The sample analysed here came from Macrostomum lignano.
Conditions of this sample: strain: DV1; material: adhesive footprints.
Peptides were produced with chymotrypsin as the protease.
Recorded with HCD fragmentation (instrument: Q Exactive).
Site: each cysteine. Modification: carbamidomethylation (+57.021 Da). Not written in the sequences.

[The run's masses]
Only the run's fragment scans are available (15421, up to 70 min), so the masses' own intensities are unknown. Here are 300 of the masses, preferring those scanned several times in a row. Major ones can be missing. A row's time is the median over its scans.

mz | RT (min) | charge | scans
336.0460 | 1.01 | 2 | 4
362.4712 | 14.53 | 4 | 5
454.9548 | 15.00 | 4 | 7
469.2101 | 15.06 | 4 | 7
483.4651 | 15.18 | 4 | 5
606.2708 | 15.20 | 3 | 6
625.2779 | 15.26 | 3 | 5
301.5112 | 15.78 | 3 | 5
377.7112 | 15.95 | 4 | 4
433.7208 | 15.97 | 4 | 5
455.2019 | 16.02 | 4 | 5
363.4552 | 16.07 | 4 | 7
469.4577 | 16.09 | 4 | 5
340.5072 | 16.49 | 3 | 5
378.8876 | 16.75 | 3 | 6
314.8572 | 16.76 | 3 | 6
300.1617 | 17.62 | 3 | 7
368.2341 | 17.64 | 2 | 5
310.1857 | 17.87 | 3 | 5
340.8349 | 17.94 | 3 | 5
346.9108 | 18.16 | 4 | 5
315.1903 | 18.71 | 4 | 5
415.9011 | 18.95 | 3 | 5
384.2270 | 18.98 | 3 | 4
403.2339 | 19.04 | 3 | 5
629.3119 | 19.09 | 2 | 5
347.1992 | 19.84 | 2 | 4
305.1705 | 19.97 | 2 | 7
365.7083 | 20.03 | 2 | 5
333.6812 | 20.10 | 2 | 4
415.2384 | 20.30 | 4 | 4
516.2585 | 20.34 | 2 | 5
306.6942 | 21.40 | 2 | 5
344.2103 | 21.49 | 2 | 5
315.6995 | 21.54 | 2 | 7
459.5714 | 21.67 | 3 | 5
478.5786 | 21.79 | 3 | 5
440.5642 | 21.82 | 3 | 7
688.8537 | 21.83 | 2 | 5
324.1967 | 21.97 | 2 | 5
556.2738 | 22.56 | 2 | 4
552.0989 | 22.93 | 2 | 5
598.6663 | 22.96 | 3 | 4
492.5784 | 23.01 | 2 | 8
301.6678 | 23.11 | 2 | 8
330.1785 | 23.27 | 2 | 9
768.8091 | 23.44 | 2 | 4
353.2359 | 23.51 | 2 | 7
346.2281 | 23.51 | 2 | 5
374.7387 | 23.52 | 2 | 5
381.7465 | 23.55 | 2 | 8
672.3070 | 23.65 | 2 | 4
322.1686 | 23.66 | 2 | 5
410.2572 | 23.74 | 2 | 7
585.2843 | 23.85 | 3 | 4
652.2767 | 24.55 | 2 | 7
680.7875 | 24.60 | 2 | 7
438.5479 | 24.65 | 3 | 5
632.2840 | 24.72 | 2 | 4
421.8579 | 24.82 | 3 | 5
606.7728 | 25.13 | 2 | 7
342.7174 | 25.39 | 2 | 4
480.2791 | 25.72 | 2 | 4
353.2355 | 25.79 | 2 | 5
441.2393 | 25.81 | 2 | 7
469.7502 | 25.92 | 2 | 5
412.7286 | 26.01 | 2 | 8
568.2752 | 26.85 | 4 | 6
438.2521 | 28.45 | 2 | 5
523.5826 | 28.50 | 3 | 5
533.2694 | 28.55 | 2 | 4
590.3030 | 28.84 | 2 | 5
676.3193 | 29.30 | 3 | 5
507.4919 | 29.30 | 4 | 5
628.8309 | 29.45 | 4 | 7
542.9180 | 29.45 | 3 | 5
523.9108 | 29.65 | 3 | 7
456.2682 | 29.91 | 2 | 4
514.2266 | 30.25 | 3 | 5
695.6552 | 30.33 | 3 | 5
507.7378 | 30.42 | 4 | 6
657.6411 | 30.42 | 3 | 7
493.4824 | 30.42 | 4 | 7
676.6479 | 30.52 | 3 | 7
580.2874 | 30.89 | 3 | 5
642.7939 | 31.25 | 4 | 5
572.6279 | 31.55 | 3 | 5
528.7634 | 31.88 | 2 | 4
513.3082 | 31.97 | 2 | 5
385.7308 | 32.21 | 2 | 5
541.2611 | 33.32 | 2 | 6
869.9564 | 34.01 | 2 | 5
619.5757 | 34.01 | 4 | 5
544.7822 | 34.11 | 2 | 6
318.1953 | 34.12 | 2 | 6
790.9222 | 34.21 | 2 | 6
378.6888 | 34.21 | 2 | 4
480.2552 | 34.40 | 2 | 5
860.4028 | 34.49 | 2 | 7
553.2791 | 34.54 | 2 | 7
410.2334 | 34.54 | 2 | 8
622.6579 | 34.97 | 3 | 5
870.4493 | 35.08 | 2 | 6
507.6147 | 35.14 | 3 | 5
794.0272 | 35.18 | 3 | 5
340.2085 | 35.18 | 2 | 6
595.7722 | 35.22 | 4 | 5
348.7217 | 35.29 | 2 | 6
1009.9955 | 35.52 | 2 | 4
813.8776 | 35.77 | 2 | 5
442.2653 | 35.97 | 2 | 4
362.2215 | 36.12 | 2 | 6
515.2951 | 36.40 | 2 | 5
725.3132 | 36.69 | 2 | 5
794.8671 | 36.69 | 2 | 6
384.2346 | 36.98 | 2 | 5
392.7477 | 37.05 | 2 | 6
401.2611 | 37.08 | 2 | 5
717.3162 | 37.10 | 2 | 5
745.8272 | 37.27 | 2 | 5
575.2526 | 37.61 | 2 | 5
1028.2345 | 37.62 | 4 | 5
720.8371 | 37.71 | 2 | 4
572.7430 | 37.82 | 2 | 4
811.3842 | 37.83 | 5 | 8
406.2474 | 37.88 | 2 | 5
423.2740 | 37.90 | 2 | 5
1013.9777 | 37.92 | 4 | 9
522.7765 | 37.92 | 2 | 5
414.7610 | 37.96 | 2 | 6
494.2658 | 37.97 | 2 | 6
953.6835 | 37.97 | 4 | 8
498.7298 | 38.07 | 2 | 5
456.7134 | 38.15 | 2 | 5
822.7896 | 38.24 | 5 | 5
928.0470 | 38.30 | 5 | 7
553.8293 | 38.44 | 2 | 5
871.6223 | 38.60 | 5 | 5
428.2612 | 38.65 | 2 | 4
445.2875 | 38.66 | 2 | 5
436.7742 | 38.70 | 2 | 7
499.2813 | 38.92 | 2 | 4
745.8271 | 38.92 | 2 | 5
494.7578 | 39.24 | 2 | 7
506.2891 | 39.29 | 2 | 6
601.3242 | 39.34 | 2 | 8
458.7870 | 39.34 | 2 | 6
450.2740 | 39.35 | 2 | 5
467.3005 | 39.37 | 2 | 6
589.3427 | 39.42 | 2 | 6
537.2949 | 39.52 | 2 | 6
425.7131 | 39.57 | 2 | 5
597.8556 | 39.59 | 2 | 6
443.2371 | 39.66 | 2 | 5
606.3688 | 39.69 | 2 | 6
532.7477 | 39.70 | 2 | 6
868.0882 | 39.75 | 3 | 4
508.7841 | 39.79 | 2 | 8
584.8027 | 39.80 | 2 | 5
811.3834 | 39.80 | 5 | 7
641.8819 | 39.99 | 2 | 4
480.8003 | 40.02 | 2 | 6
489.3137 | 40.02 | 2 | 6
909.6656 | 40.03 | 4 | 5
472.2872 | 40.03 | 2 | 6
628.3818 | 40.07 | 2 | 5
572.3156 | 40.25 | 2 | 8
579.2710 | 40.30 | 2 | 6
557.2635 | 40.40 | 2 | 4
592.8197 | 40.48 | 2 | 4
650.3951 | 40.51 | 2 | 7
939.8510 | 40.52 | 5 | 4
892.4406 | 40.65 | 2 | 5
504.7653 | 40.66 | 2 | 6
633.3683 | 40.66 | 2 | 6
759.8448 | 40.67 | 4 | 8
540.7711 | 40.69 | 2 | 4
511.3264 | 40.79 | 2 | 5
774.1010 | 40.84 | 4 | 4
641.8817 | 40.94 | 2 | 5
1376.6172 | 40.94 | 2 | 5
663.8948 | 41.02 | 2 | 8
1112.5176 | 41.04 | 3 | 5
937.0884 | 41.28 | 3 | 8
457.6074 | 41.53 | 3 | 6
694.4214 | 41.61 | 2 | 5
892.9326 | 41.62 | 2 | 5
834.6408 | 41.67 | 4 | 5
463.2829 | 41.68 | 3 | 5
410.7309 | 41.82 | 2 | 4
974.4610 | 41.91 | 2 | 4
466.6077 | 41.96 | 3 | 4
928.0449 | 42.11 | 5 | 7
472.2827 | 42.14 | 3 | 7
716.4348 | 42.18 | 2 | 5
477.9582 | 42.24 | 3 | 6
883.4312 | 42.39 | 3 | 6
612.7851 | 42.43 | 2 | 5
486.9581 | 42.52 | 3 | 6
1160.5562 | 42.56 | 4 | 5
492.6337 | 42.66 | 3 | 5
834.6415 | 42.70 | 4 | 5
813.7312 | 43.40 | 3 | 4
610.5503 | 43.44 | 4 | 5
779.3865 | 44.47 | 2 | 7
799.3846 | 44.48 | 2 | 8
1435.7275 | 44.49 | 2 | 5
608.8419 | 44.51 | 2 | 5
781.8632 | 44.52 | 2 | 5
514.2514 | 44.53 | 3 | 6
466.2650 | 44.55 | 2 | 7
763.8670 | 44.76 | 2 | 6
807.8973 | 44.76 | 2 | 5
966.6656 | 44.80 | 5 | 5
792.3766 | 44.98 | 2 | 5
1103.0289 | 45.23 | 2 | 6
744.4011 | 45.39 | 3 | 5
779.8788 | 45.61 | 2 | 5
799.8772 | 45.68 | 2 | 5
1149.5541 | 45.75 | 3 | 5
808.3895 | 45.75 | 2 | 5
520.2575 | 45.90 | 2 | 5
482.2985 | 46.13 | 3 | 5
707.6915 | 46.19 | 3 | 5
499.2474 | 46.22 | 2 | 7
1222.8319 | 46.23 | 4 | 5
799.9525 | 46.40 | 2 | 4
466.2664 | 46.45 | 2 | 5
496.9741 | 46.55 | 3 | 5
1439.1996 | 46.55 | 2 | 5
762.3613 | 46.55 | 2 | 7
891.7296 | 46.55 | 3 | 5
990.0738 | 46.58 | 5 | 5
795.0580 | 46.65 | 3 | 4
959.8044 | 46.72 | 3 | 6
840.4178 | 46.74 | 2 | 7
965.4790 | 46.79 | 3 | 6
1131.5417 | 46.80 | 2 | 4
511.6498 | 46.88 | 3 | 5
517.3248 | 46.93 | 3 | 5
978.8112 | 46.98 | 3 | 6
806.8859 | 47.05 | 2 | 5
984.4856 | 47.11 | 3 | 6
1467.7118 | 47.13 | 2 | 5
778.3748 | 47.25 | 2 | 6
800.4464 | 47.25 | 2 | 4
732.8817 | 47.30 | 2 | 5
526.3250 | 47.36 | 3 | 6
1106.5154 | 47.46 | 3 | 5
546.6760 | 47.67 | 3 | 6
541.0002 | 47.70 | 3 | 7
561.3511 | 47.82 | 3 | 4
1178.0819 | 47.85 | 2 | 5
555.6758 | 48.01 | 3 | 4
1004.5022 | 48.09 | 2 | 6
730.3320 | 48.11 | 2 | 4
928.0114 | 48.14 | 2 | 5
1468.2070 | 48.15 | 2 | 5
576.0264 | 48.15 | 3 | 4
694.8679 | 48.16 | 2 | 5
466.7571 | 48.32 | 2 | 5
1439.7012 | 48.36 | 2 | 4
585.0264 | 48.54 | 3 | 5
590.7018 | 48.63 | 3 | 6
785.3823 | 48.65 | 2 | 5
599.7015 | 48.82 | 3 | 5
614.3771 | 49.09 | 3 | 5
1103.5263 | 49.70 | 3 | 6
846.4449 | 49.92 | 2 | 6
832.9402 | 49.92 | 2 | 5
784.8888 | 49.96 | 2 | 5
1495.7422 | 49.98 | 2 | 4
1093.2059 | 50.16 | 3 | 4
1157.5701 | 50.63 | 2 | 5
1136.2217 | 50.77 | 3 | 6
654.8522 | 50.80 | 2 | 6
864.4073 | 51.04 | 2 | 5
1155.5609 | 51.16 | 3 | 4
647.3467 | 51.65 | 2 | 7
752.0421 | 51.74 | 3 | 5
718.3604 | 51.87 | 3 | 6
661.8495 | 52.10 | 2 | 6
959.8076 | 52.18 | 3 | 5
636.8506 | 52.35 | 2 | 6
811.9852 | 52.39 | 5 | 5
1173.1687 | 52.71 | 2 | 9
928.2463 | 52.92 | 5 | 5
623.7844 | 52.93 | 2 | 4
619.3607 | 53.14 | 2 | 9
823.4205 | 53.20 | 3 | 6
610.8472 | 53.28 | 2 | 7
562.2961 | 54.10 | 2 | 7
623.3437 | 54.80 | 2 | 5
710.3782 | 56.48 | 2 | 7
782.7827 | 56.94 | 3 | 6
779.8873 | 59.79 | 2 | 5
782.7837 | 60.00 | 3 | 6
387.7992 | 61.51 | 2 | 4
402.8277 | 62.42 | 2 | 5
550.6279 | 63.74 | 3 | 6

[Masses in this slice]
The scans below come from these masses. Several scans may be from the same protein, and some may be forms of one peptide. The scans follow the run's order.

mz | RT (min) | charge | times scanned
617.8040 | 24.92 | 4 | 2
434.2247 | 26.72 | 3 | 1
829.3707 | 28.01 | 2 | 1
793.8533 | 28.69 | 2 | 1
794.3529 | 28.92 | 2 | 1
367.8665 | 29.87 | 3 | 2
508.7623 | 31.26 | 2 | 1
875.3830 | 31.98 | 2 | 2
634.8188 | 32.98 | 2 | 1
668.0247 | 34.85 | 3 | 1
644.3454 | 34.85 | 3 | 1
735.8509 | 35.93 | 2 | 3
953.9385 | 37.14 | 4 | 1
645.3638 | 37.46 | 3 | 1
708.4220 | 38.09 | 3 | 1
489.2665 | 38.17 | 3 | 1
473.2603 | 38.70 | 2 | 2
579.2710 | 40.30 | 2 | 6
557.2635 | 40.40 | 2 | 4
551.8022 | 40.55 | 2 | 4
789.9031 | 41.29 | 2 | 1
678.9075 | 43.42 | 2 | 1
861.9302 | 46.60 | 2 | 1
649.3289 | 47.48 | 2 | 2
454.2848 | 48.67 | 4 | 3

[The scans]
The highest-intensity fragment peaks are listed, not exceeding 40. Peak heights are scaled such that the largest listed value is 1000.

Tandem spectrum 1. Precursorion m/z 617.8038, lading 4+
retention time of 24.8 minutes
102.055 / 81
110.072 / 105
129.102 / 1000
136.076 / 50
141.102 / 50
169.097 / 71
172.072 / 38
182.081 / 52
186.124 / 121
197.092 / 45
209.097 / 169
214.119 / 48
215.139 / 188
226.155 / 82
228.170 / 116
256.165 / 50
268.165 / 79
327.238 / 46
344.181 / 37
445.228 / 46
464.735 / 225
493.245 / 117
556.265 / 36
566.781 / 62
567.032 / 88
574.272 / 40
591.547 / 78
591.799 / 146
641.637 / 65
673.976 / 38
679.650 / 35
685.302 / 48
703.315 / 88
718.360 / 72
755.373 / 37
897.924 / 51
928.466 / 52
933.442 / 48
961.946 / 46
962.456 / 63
Annotation: -
Best match: none found

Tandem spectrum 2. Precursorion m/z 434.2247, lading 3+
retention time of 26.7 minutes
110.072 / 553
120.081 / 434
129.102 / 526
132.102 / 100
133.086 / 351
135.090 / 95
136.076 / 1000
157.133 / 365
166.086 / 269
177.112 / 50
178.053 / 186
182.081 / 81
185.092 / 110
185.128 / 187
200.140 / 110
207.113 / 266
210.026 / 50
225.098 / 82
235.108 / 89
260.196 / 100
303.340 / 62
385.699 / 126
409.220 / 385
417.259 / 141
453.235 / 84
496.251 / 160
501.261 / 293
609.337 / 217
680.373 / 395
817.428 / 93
Annotation: y(1) = 182.08; y(3) = 409.22; y(4) = 496.25; y(5) = 609.34; y(6) = 680.37; y(7) = 817.43; y(9)²⁺ = 501.26; b(2) = 185.13; y(2)-H2O = 235.11; a(2) = 157.13; internal-PS = 185.09; internal-SH = 225.10; immonium H = 110.07; immonium Y = 136.08
Best match: LADPSHAISRAY
Estimated confidence: 99%

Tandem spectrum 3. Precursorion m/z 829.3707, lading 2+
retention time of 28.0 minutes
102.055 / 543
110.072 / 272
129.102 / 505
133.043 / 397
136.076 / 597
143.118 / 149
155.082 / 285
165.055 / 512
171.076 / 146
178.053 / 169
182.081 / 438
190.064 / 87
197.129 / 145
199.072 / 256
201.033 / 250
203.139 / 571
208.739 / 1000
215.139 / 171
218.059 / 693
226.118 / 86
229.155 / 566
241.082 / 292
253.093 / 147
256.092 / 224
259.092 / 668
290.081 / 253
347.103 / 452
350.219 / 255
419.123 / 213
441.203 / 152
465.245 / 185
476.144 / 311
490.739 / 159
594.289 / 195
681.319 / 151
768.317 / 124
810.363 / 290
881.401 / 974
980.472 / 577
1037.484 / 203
Annotation: y(2) = 203.14; b(3) = 350.22; b(4) = 465.25; b(5) = 594.29; b(6) = 681.32; b(7) = 810.36; b(8) = 881.40; b(8)²⁺ = 441.20; b(9) = 980.47; b(9)²⁺ = 490.74; b(10) = 1037.48; internal-GCE = 347.10; internal-CEE = 419.12; internal-GCEE = 476.14; immonium E = 102.06; immonium H = 110.07; immonium C(cam) = 133.04
Best match: LVHDESEAVGCEELA
Estimated confidence: 99%

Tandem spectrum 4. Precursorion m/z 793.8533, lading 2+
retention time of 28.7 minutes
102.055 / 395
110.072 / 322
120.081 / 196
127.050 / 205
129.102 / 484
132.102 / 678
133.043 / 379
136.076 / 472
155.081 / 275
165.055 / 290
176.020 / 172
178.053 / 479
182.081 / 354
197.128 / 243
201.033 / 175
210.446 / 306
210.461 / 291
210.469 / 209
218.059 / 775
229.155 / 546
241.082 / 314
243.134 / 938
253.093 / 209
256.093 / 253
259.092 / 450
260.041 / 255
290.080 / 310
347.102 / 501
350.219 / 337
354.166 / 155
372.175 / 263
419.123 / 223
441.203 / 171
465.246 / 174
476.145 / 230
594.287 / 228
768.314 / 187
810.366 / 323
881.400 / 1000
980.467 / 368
Compared with scan 3, this peptide measures about 71.03 Da lighter. Recurring here: scan 3's b(3), b(4), b(5), b(7), b(8), b(8)²⁺ and b(9). Shifted by that mass: that scan's y(2) to 132.10 (y(1) here).
Annotation: y(1) = 132.10; b(3) = 350.22; b(4) = 465.25; b(5) = 594.29; b(7) = 810.37; b(8) = 881.40; b(8)²⁺ = 441.20; b(9) = 980.47; y(2)-H2O = 243.13; y(3)-H2O = 372.18; internal-GCE = 347.10; internal-CEE = 419.12; internal-GCEE = 476.15; immonium E = 102.06; immonium H = 110.07; immonium C(cam) = 133.04
Best match: LVHDESEAVGCEEL
Estimated confidence: 99%

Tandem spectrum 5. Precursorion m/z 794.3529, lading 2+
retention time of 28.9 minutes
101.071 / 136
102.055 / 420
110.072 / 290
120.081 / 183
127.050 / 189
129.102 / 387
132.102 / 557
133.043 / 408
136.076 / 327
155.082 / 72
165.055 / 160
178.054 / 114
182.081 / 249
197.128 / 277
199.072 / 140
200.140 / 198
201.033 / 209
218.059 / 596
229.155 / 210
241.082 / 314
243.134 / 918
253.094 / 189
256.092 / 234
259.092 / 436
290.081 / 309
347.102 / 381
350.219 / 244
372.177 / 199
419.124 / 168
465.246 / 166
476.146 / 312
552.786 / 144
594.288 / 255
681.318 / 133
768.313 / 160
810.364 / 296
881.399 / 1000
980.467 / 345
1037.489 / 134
Annotation: y(1) = 132.10; b(3) = 350.22; b(4) = 465.25; b(5) = 594.29; b(6) = 681.32; b(7) = 810.36; b(8) = 881.40; b(9) = 980.47; b(10) = 1037.49; y(2)-H2O = 243.13; y(3)-H2O = 372.18; internal-GCE = 347.10; internal-CEE = 419.12; internal-GCEE = 476.15; immonium E = 102.06; immonium H = 110.07; immonium C(cam) = 133.04
Best match: LVHDESEAVGCEEL as its M+1 isotope
Estimated confidence: 99%

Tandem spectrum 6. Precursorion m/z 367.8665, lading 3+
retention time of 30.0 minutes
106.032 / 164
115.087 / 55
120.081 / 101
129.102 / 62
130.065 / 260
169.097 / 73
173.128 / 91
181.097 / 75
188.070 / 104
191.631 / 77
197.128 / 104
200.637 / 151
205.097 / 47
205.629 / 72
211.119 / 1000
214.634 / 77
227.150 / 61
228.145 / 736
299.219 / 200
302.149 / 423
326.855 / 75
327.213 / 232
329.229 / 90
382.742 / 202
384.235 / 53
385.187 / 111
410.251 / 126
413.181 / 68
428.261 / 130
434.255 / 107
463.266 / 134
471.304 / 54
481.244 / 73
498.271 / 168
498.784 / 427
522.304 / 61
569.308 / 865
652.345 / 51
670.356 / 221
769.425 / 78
Annotation: b(2) = 228.15; b(3) = 327.21; b(4) = 384.24; b(2)-NH3 = 211.12; a(3) = 299.22
Best match: RAVGGGAAAVCL
Estimated confidence: 85%

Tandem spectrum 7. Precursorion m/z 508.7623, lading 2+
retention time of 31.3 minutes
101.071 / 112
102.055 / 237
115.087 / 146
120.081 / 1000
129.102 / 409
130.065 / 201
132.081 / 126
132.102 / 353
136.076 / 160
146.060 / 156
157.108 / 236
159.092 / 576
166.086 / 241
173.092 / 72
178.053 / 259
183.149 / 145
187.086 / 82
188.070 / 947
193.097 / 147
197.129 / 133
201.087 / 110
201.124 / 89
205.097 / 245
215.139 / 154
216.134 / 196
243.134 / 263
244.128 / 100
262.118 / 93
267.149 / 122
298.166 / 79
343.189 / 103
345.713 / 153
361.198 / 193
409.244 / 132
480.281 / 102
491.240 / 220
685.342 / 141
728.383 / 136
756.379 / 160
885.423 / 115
Annotation: y(1) = 132.10; b(2) = 343.19; b(5) = 685.34; b(6) = 756.38; b(7) = 885.42; y(2)-H2O = 243.13; a(6) = 728.38; immonium Q = 101.07; immonium E = 102.06; immonium W = 159.09
Best match: WRDVQAEL
Estimated confidence: 85%

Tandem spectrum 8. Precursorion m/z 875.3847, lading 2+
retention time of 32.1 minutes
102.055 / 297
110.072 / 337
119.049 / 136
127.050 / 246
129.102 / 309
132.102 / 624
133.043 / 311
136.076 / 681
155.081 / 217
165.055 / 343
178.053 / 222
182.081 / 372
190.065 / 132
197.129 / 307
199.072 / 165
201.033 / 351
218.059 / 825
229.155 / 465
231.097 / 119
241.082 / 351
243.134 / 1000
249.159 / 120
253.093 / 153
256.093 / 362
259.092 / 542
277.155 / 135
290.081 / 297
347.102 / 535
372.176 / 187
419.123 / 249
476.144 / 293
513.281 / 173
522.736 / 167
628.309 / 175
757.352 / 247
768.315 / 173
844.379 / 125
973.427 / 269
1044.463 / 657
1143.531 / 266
Against scan 4, the neutral mass is about 163.06 Da heavier. The peaks in common include scan 4's y(1). Moved by the same mass: scan 4's b(3) to 513.28 (b(4) here), b(4) to 628.31 (b(5) here), b(5) to 757.35 (b(6) here), b(7) to 973.43 (b(8) here), b(8) to 1044.46 (b(9) here).
Annotation: y(1) = 132.10; b(2) = 277.16; b(4) = 513.28; b(5) = 628.31; b(6) = 757.35; b(7) = 844.38; b(8) = 973.43; b(9) = 1044.46; b(9)²⁺ = 522.74; b(10) = 1143.53; y(2)-H2O = 243.13; y(3)-H2O = 372.18; a(2) = 249.16; internal-GCE = 347.10; internal-CEE = 419.12; internal-GCEE = 476.14; immonium E = 102.06; immonium H = 110.07; immonium C(cam) = 133.04; immonium Y = 136.08
Best match: YLVHDESEAVGCEEL
Estimated confidence: 99%

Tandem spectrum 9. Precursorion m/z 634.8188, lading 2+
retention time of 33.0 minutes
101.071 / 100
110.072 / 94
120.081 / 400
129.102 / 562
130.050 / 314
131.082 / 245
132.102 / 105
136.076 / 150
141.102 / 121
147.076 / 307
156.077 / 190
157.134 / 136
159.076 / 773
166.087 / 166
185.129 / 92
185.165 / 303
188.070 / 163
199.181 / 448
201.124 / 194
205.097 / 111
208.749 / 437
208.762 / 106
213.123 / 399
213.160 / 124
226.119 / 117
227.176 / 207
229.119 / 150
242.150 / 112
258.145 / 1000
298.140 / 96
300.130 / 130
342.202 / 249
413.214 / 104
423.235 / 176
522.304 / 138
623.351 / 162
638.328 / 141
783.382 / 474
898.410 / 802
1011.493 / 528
Annotation: y(1) = 166.09; y(3) = 423.24; y(4) = 522.30; y(5) = 623.35; y(6) = 783.38; y(7) = 898.41; y(8) = 1011.49; b(2) = 159.08; b(3) = 258.15; a(2) = 131.08; internal-VI-CO = 185.17; internal-TV = 201.12; internal-VI = 213.16; internal-ID = 229.12; immonium F = 120.08
Best match: TGVIDCTVRTF
Estimated confidence: 99%

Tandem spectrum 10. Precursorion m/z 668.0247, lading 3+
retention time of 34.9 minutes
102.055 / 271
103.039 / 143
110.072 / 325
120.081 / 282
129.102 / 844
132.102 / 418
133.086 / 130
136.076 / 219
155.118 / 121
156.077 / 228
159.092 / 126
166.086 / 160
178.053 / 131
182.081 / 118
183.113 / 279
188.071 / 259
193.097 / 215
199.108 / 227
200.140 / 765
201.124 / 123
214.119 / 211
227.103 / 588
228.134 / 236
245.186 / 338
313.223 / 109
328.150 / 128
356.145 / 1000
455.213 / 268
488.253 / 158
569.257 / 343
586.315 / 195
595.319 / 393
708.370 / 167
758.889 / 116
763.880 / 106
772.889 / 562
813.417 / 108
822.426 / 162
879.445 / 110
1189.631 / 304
Annotation: y(1) = 132.10; y(2) = 245.19; b(2) = 200.14; b(3) = 313.22; b(9)²⁺ = 488.25; b(11) = 1189.63; b(11)²⁺ = 595.32; b(13)²⁺ = 708.37; b(14)²⁺ = 772.89; b(15)²⁺ = 822.43; b(16)²⁺ = 879.45; b(2)-NH3 = 183.11; b(11)-H2O²⁺ = 586.32; b(14)-H2O²⁺ = 763.88; b(15)-H2O²⁺ = 813.42; internal-TP = 199.11; internal-VN = 214.12; internal-PE = 227.10; internal-LN = 228.13; internal-TPE = 328.15; internal-PEE = 356.15; internal-PEEV = 455.21; internal-PEEVN = 569.26; immonium E = 102.06; immonium H = 110.07
Best match: AKLNPAEHNLTPEEVNIL
Estimated confidence: 99%

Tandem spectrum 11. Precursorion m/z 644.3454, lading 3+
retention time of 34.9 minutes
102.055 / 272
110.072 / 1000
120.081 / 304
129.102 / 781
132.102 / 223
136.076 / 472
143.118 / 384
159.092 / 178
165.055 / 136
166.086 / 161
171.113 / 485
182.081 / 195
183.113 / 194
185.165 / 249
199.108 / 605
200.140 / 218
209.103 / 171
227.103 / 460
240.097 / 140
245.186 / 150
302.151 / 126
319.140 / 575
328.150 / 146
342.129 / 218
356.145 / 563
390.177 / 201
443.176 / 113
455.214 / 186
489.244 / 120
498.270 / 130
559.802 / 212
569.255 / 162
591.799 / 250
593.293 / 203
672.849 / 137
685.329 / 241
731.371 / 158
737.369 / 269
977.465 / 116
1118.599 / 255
Relative to scan 10, the neutral mass is about 71.04 Da lighter. Shared peaks include that scan's y(1) and y(2). Shifted by that mass, divided by the ion's charge: scan 10's b(11) to 1118.60 (b(10) here), b(11)²⁺ to 559.80 (b(10)²⁺ here), b(13)²⁺ to 672.85 (b(12)²⁺ here), b(14)²⁺ to 737.37 (b(13)²⁺ here).
Annotation: y(1) = 132.10; y(2) = 245.19; b(10) = 1118.60; b(10)²⁺ = 559.80; b(12)²⁺ = 672.85; b(13)²⁺ = 737.37; y(13)-NH3²⁺ = 731.37; internal-TPE = 328.15; internal-PEE = 356.15; internal-PEEV = 455.21; internal-PEEVN = 569.26; immonium E = 102.06; immonium H = 110.07
Best match: KLNPAEHNLTPEEVNIL
Estimated confidence: 90%

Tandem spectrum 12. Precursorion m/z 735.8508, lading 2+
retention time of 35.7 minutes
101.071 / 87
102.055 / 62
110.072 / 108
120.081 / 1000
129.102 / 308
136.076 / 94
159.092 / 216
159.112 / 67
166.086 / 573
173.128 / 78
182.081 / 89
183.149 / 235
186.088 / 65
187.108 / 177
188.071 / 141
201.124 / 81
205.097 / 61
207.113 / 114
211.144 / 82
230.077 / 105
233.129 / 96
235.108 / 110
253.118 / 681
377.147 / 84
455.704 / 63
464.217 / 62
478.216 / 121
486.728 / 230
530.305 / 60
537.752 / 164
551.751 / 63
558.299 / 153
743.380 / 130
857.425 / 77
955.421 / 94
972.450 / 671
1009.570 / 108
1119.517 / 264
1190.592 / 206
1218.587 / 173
Annotation: y(1) = 166.09; y(2) = 253.12; b(6) = 558.30; b(8) = 743.38; b(9) = 857.43; b(10) = 972.45; b(10)²⁺ = 486.73; b(11) = 1119.52; b(12) = 1218.59; y(2)-H2O = 235.11; b(10)-NH3 = 955.42; b(10)-NH3²⁺ = 478.22; b(11)-NH3²⁺ = 551.75; a(6) = 530.31; a(12) = 1190.59; internal-VS-CO = 159.11; internal-SL-CO = 173.13; internal-GQ = 186.09; internal-VS = 187.11; internal-SL = 201.12; internal-ND = 230.08; internal-NDF = 377.15; immonium Q = 101.07; immonium F = 120.08
Best match: GGSRSLGQNDFVSF
Estimated confidence: 99%

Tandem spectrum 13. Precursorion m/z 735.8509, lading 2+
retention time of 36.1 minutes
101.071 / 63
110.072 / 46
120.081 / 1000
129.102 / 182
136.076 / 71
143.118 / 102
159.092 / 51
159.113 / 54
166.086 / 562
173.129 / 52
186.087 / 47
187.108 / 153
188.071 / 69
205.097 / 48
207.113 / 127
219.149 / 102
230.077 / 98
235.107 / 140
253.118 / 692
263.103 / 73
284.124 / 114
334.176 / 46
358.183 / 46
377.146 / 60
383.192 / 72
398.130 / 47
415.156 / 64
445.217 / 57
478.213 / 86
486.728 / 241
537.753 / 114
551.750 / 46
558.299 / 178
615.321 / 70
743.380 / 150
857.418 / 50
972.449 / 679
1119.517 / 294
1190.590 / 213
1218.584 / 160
Same precursor as scan 12 and at about the same time. Shared peaks include that scan's b(8), b(9), b(10), b(10)²⁺, b(11), b(12), y(1) and y(2).
Annotation: y(1) = 166.09; y(2) = 253.12; b(4) = 358.18; b(5) = 445.22; b(6) = 558.30; b(7) = 615.32; b(8) = 743.38; b(9) = 857.42; b(10) = 972.45; b(10)²⁺ = 486.73; b(11) = 1119.52; b(12) = 1218.58; y(2)-H2O = 235.11; y(3)-H2O = 334.18; b(10)-NH3²⁺ = 478.21; b(11)-NH3²⁺ = 551.75; a(12) = 1190.59; internal-VS-CO = 159.11; internal-GQ = 186.09; internal-VS = 187.11; internal-ND = 230.08; internal-DF = 263.10; internal-NDF = 377.15; internal-GQND = 415.16; immonium Q = 101.07; immonium F = 120.08
Best match: GGSRSLGQNDFVSF
Estimated confidence: 99%

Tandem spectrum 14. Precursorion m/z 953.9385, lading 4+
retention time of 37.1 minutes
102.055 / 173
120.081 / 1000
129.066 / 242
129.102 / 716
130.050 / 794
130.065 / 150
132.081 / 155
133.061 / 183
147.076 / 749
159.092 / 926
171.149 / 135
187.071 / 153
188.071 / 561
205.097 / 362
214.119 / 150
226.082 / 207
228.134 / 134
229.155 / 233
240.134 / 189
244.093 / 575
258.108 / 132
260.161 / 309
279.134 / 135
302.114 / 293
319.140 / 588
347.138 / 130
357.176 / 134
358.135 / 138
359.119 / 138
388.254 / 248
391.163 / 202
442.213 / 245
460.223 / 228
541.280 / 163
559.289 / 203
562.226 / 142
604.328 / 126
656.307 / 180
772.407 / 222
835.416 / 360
Annotation: -
Best match: unknown

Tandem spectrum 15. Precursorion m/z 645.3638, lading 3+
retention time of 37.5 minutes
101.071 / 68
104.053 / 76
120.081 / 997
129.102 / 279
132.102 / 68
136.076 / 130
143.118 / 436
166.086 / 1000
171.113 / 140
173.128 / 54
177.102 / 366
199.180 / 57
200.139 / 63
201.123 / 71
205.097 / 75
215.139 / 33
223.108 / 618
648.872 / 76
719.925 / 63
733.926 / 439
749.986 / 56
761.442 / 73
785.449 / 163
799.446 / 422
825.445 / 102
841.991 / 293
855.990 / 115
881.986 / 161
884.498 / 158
Annotation: y(1) = 166.09; y(2) = 223.11; y(14)²⁺ = 825.45; y(15)²⁺ = 881.99; b(2) = 171.11; b(13)²⁺ = 733.93; b(14)²⁺ = 799.45; b(15)²⁺ = 855.99; b(16)²⁺ = 884.50; y(2)-H2O = 205.10; a(2) = 143.12; internal-IS-CO = 173.13; internal-IS = 201.12; immonium Q = 101.07; immonium M = 104.05; immonium F = 120.08
Best match: AVISKRLQDRGLEMIGF as its M+1 isotope
Estimated confidence: 90%

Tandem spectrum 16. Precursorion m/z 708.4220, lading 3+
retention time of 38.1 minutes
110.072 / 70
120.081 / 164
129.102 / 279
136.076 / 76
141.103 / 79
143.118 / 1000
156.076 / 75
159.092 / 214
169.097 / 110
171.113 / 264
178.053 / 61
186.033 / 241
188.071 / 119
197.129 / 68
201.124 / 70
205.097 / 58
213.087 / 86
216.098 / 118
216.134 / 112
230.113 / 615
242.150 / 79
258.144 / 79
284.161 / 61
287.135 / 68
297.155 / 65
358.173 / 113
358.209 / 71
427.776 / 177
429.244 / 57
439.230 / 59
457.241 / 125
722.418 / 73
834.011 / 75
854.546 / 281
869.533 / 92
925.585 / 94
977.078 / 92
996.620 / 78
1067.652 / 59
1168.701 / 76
Annotation: y(7) = 854.55; y(7)²⁺ = 427.78; y(8) = 925.59; y(9) = 996.62; y(10) = 1067.65; y(11) = 1168.70; y(16)²⁺ = 834.01; y(17)²⁺ = 869.53; y(20)²⁺ = 977.08; b(2) = 171.11; b(3) = 258.14; b(6) = 457.24; b(4)-H2O = 297.16; b(6)-H2O = 439.23; b(9)-H2O = 722.42; a(2) = 143.12; a(6) = 429.24; internal-AP-CO = 141.10; internal-AP = 169.10; internal-LS = 201.12; internal-SGA = 216.10; internal-SK = 216.13; internal-AAV = 242.15; internal-SGAA = 287.14
Best match: GLSGAAAVISKTAAAPIERVKL
Estimated confidence: 90%

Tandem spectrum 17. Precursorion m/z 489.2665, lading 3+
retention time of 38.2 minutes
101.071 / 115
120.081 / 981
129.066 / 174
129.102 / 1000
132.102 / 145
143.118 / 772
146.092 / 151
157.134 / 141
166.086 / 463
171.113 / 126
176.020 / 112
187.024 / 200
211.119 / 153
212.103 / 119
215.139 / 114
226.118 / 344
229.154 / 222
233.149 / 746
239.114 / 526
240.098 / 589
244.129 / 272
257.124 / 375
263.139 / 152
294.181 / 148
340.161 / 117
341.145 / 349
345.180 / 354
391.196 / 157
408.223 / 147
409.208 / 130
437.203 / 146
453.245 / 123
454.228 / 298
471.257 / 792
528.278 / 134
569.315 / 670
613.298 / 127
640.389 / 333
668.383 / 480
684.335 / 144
Annotation: y(1) = 166.09; y(2) = 294.18; y(3) = 409.21; y(5) = 613.30; y(6) = 684.34; b(7) = 569.32; b(8) = 668.38; y(3)-H2O = 391.20; a(8) = 640.39; internal-AGAG = 257.12; immonium F = 120.08
Best match: RGVAGAGVLAGFDKF as its M+1 isotope
Estimated confidence: 90%

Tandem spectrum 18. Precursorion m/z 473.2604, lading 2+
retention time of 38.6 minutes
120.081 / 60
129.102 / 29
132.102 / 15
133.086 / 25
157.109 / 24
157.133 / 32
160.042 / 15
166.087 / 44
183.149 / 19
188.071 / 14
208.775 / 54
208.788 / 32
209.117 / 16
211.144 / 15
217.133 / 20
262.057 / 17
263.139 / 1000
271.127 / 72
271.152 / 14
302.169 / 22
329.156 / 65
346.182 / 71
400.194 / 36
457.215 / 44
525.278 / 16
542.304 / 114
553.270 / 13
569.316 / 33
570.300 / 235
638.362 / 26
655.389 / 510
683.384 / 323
Annotation: y(1) = 166.09; y(2) = 263.14; b(2) = 271.15; b(3) = 400.19; b(4) = 457.22; b(5) = 570.30; b(6) = 683.38; b(5)-NH3 = 553.27; a(5) = 542.30; a(6) = 655.39; internal-LP-CO = 183.15; internal-LP = 211.14; immonium F = 120.08
Best match: RNEGLLPF
Estimated confidence: 99%

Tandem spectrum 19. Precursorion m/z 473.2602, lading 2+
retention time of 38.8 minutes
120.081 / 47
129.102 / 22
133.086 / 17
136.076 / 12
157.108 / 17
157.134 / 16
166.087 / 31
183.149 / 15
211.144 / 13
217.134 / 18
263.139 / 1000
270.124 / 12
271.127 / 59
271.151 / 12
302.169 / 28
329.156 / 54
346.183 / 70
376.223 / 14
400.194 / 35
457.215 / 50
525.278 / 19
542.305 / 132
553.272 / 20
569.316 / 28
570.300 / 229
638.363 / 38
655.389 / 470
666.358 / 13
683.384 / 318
Same precursor as scan 18 and at about the same time. Shared peaks include scan 18's b(2), b(3), b(4), b(5), b(6), y(1) and y(2).
Annotation: y(1) = 166.09; y(2) = 263.14; y(3) = 376.22; b(2) = 271.15; b(3) = 400.19; b(4) = 457.22; b(5) = 570.30; b(6) = 683.38; b(5)-NH3 = 553.27; b(6)-NH3 = 666.36; a(5) = 542.31; a(6) = 655.39; internal-LP-CO = 183.15; internal-LP = 211.14; immonium F = 120.08
Best match: RNEGLLPF
Estimated confidence: 99%

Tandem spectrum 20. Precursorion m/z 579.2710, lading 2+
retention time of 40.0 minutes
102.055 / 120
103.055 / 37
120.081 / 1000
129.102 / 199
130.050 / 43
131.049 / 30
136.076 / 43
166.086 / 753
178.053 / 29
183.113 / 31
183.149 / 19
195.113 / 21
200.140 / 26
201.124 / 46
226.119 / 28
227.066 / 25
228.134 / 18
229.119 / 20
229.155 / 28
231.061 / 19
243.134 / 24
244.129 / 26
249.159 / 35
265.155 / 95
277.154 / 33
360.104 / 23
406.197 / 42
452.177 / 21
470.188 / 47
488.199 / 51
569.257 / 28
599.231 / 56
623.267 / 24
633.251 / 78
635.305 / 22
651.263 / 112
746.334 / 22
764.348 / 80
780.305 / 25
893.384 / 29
Annotation: y(1) = 166.09; y(2) = 265.16; b(1) = 130.05; b(3) = 360.10; b(4) = 488.20; b(5) = 651.26; b(6) = 764.35; b(7) = 893.38; b(2)-H2O = 227.07; b(4)-H2O = 470.19; b(5)-H2O = 633.25; b(6)-H2O = 746.33; a(1) = 102.06; a(5) = 623.27; internal-EV-CO = 201.12; internal-EV = 229.12; internal-DD = 231.06; internal-IE = 243.13; internal-DK = 244.13; internal-YI-CO = 249.16; internal-YI = 277.15; internal-YIE = 406.20; immonium F = 120.08; immonium Y = 136.08
Best match: (ac)-SDDKYIEVF
Estimated confidence: 99%

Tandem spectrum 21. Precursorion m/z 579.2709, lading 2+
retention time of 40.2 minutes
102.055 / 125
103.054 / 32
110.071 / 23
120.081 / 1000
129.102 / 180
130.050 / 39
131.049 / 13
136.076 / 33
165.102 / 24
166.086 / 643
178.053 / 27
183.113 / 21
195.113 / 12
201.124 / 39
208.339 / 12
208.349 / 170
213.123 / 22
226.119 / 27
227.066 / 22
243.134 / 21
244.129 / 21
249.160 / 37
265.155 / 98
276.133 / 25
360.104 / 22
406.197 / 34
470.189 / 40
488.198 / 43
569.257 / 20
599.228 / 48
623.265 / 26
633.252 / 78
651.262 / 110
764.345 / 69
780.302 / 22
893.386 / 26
Same precursor as scan 20 and at about the same time. The peaks in common include scan 20's b(1), b(3), b(4), b(5), b(6), b(7), y(1) and y(2).
Annotation: y(1) = 166.09; y(2) = 265.16; b(1) = 130.05; b(3) = 360.10; b(4) = 488.20; b(5) = 651.26; b(6) = 764.35; b(7) = 893.39; b(2)-H2O = 227.07; b(4)-H2O = 470.19; b(5)-H2O = 633.25; a(1) = 102.06; a(5) = 623.27; internal-IE = 243.13; internal-DK = 244.13; internal-YIE = 406.20; immonium F = 120.08; immonium Y = 136.08
Best match: (ac)-SDDKYIEVF
Estimated confidence: 99%

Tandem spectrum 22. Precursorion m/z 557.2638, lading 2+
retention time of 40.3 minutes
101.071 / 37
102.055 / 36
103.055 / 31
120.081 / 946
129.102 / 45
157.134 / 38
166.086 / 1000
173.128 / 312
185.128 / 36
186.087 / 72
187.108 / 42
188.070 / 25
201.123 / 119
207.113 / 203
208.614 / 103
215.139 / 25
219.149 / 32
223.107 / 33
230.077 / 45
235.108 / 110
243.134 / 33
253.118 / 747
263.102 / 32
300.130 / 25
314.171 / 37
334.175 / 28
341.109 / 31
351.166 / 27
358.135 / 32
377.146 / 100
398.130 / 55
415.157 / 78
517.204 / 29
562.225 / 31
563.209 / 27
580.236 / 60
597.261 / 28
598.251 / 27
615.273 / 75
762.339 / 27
Compared with scan 12, this peptide measures about 357.17 Da lighter. Recurring here: that scan's y(1) and y(2). Shifted by that mass: that scan's b(6) to 201.12 (b(2) here), b(10) to 615.27 (b(6) here), b(11) to 762.34 (b(7) here).
Annotation: y(1) = 166.09; y(2) = 253.12; b(2) = 201.12; b(6) = 615.27; b(7) = 762.34; y(2)-H2O = 235.11; y(3)-H2O = 334.18; b(6)-H2O = 597.26; b(6)-NH3 = 598.25; a(2) = 173.13; internal-GQ = 186.09; internal-VS = 187.11; internal-ND = 230.08; internal-DF = 263.10; internal-GQN = 300.13; internal-QND = 358.14; internal-NDF = 377.15; internal-GQND = 415.16; immonium Q = 101.07; immonium F = 120.08
Best match: SLGQNDFVSF
Estimated confidence: 99%

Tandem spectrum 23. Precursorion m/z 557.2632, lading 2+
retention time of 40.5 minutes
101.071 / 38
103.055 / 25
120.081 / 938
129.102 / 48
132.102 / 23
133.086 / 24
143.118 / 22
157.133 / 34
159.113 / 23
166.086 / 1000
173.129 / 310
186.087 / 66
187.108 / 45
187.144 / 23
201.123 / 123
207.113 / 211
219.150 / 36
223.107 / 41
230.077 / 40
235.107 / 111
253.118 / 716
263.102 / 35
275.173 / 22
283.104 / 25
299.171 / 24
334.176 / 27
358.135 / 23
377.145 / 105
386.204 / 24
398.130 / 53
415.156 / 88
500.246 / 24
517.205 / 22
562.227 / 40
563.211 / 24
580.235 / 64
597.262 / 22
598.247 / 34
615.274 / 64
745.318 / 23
Same precursor as scan 22 and at about the same time. Shared peaks include that scan's b(2), b(6), y(1) and y(2).
Annotation: y(1) = 166.09; y(2) = 253.12; b(2) = 201.12; b(4) = 386.20; b(5) = 500.25; b(6) = 615.27; y(2)-H2O = 235.11; y(3)-H2O = 334.18; b(6)-H2O = 597.26; b(6)-NH3 = 598.25; b(7)-NH3 = 745.32; a(2) = 173.13; internal-VS-CO = 159.11; internal-GQ = 186.09; internal-VS = 187.11; internal-ND = 230.08; internal-DF = 263.10; internal-LGQ = 299.17; internal-QND = 358.14; internal-NDF = 377.15; internal-GQND = 415.16; immonium Q = 101.07; immonium F = 120.08
Best match: SLGQNDFVSF
Estimated confidence: 99%

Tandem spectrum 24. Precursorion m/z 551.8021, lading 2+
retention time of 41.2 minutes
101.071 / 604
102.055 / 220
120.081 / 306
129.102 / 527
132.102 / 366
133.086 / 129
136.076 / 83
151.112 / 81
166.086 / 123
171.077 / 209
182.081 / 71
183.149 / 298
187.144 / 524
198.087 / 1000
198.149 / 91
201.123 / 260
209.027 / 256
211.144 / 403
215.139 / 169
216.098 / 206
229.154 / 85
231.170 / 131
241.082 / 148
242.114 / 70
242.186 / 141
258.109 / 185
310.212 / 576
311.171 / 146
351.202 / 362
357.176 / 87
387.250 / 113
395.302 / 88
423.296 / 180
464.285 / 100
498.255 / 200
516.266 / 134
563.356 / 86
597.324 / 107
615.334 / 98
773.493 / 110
Annotation: y(1) = 132.10; y(2) = 231.17; b(2) = 215.14; b(5) = 516.27; b(6) = 615.33; b(5)-H2O = 498.26; b(6)-H2O = 597.32; a(2) = 187.14; immonium Q = 101.07; immonium E = 102.06
Best match: TLETAVQEVL
Estimated confidence: 50%
Lower-ranked matches: TIETAVQEVL (50%)
The sequence fits with Ile and with Leu.

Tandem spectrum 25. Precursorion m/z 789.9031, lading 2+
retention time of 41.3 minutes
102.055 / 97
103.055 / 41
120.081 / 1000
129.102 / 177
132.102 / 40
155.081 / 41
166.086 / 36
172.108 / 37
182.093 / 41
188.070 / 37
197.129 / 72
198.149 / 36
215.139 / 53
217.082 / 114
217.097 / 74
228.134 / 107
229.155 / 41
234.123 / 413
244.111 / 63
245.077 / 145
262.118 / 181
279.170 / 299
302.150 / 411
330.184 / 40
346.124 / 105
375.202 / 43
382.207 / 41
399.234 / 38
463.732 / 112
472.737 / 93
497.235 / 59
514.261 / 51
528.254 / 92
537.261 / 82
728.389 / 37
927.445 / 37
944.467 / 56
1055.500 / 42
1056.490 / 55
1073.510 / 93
Annotation: y(1) = 132.10; y(2) = 279.17; b(4) = 399.23; b(5) = 514.26; b(7) = 728.39; b(9) = 944.47; b(9)²⁺ = 472.74; b(10) = 1073.51; b(10)²⁺ = 537.26; y(3)-H2O = 375.20; b(2)-H2O = 182.09; b(4)-NH3 = 382.21; b(5)-NH3 = 497.24; b(9)-NH3 = 927.45; b(9)-H2O²⁺ = 463.73; b(10)-H2O = 1055.50; b(10)-NH3 = 1056.49; b(10)-H2O²⁺ = 528.25; a(2) = 172.11; internal-TL-H2O = 197.13; internal-TL = 215.14; internal-DT = 217.08; internal-IN = 228.13; internal-NF-CO = 234.12; internal-DE = 245.08; internal-NF = 262.12; internal-TDE = 346.12; immonium E = 102.06; immonium F = 120.08
Best match: QAKADTLTDEINFL
Estimated confidence: 99%

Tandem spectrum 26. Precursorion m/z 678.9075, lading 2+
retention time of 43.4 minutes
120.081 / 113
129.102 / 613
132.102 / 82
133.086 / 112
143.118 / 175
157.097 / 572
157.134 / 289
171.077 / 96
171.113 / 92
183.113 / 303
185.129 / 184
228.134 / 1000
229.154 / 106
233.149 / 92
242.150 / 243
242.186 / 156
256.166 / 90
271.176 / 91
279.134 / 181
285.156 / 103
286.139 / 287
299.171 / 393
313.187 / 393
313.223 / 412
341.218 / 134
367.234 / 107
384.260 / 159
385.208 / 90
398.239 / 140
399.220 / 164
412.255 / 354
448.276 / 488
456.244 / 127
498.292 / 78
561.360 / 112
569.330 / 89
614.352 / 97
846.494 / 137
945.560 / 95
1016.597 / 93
Annotation: y(1) = 132.10; y(2) = 233.15; y(4) = 448.28; y(5) = 561.36; y(8) = 846.49; y(9) = 945.56; y(10) = 1016.60; b(2) = 157.10; b(3) = 228.13; b(4) = 341.22; b(5) = 412.26; a(2) = 129.10; a(4) = 313.22; a(5) = 384.26; internal-AV-CO = 143.12; internal-AI-CO = 157.13; internal-AV = 171.11; internal-AI = 185.13; internal-GAI = 242.15; internal-IK = 242.19; internal-AIA = 256.17; internal-GDL = 286.14; internal-GAIA = 313.19; internal-VGDL = 385.21; internal-GDLI = 399.22
Best match: VGAIAVGDLIKSTL
Estimated confidence: 99%

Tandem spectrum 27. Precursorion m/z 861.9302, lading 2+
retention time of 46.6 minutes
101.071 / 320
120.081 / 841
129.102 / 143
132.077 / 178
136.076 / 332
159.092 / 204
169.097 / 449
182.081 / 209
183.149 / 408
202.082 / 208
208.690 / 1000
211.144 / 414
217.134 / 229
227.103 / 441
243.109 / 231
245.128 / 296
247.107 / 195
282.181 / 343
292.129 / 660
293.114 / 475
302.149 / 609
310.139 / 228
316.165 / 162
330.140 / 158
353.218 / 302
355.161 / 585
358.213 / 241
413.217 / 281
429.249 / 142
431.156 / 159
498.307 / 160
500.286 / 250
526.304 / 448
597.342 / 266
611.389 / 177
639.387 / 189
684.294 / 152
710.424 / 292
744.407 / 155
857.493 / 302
Annotation: y(1) = 182.08; y(2) = 310.14; b(2) = 211.14; b(3) = 358.21; b(5) = 526.30; b(6) = 639.39; b(7) = 710.42; b(8) = 857.49; y(2)-H2O = 292.13; y(2)-NH3 = 293.11; a(2) = 183.15; a(5) = 498.31; a(6) = 611.39; internal-PAI = 282.18; internal-FPA = 316.17; internal-QSN = 330.14; internal-PAIA = 353.22; internal-PEQ = 355.16; internal-PFPA = 413.22; internal-FPAI = 429.25; internal-PAIAF = 500.29; internal-PFPAIA = 597.34; internal-PEQSNQ = 684.29; immonium Q = 101.07; immonium F = 120.08; immonium Y = 136.08
Best match: LPFPAIAFPEQSNQY as its M+1 isotope
Estimated confidence: 99%

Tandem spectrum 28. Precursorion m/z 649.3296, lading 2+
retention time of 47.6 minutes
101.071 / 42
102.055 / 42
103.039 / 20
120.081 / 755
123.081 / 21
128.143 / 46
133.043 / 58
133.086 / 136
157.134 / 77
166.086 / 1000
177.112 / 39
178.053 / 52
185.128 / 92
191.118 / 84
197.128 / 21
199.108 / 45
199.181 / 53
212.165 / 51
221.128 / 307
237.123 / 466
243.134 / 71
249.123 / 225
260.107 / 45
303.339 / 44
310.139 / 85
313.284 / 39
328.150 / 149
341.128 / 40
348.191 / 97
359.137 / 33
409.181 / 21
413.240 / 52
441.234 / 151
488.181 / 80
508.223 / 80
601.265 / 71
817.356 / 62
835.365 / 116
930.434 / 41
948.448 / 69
Annotation: y(1) = 166.09; y(2) = 237.12; b(2) = 249.12; b(3) = 348.19; b(4) = 508.22; b(7) = 835.37; b(8) = 948.45; b(7)-H2O = 817.36; b(8)-H2O = 930.43; a(2) = 221.13; internal-IA-CO = 157.13; internal-IA = 185.13; internal-PT = 199.11; internal-EI = 243.13; internal-VC = 260.11; internal-PTE-H2O = 310.14; internal-PTE = 328.15; internal-CPT-H2O = 341.13; internal-CPT = 359.14; internal-PTEI = 441.23; internal-CPTE = 488.18; immonium E = 102.06; immonium F = 120.08; immonium C(cam) = 133.04
Best match: TFVCPTEIIAF
Estimated confidence: 99%

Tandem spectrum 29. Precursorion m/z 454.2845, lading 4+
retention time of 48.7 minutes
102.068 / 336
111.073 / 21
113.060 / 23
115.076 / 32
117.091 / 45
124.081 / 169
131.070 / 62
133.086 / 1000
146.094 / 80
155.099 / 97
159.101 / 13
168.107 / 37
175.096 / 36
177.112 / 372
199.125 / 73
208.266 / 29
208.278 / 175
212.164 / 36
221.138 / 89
Annotation: -
Best match: not identified

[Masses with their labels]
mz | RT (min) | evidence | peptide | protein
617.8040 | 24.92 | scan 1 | unknown | -
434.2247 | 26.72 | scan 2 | LADPSHAISRAY | Thioredoxin peroxidase (A0A1I8I533)
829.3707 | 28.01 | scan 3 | LVHDESEAVGCEELA | Calmodulin (A0A1I8HMP7)
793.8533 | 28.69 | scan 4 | LVHDESEAVGCEEL | Calmodulin (A0A1I8HMP7)
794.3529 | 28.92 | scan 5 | LVHDESEAVGCEEL as its M+1 isotope | Calmodulin (A0A1I8HMP7)
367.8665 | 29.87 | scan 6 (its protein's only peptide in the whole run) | RAVGGGAAAVCL | Collagen alpha-1(I) chain-like (A0A1I8FKA8) (rests on one peptide)
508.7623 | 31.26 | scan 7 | WRDVQAEL | Calmodulin (A0A1I8HMP7)
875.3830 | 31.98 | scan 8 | YLVHDESEAVGCEEL | Calmodulin (A0A1I8HMP7)
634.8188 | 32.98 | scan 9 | TGVIDCTVRTF | ADP/ATP translocase (A0A267FYQ0)
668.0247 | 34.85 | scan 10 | AKLNPAEHNLTPEEVNIL | Calmodulin (A0A1I8HMP7)
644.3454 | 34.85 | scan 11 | KLNPAEHNLTPEEVNIL | Calmodulin (A0A1I8HMP7)
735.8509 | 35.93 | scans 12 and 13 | GGSRSLGQNDFVSF | Calmodulin (A0A1I8HMP7)
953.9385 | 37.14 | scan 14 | unknown | -
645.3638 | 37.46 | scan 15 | AVISKRLQDRGLEMIGF as its M+1 isotope | Calmodulin (A0A1I8HMP7)
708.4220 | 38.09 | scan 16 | GLSGAAAVISKTAAAPIERVKL | ADP/ATP translocase (A0A267FYQ0)
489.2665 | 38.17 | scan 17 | RGVAGAGVLAGFDKF as its M+1 isotope | ADP/ATP translocase (A0A267FYQ0)
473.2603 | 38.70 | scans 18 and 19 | RNEGLLPF | ADP/ATP translocase (A0A267FYQ0)
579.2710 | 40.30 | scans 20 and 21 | (ac)-SDDKYIEVF | Calmodulin (A0A1I8HMP7)
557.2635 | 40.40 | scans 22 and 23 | SLGQNDFVSF | Calmodulin (A0A1I8HMP7)
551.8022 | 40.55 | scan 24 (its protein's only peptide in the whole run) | TLETAVQEVL (I or L uncertain) | 40S ribosomal protein S12 (A0A267FMV0) (rests on one peptide)
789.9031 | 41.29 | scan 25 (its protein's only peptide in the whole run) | QAKADTLTDEINFL | KRT6A of Homo sapiens (or a close relative), a contaminant (rests on one peptide)
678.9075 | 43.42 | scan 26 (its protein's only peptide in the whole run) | VGAIAVGDLIKSTL | Uncharacterized protein (A0A267GUD8) (rests on one peptide)
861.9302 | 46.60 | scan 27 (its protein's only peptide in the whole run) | LPFPAIAFPEQSNQY as its M+1 isotope | Vitellogenin domain-containing protein (A0A267GF58) (rests on one peptide)
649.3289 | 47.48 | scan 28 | TFVCPTEIIAF | Thioredoxin peroxidase (A0A1I8I533)
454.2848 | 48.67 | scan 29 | unknown | -

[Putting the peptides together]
- Scans 2 and 28: 2 peptides of Thioredoxin peroxidase (A0A1I8I533). These scans cover residues 1045-1055 and 1101-1112 of its 1233 residues.
- Scans 3, 4, 5, 7, 8, 10, 11, 12, 13, 15, 20, 21, 22 and 23: 10 peptides of Calmodulin (A0A1I8HMP7). These scans cover residues 2-10, 52-65, 89-138 and 142-149 of its 309 residues.
- Scans 9, 16, 17, 18 and 19: 4 peptides of ADP/ATP translocase (BOX15_Mlig015634g1, A0A267FYQ0). These scans cover residues 18-39, 58-76 and 283-297 of its 312 residues.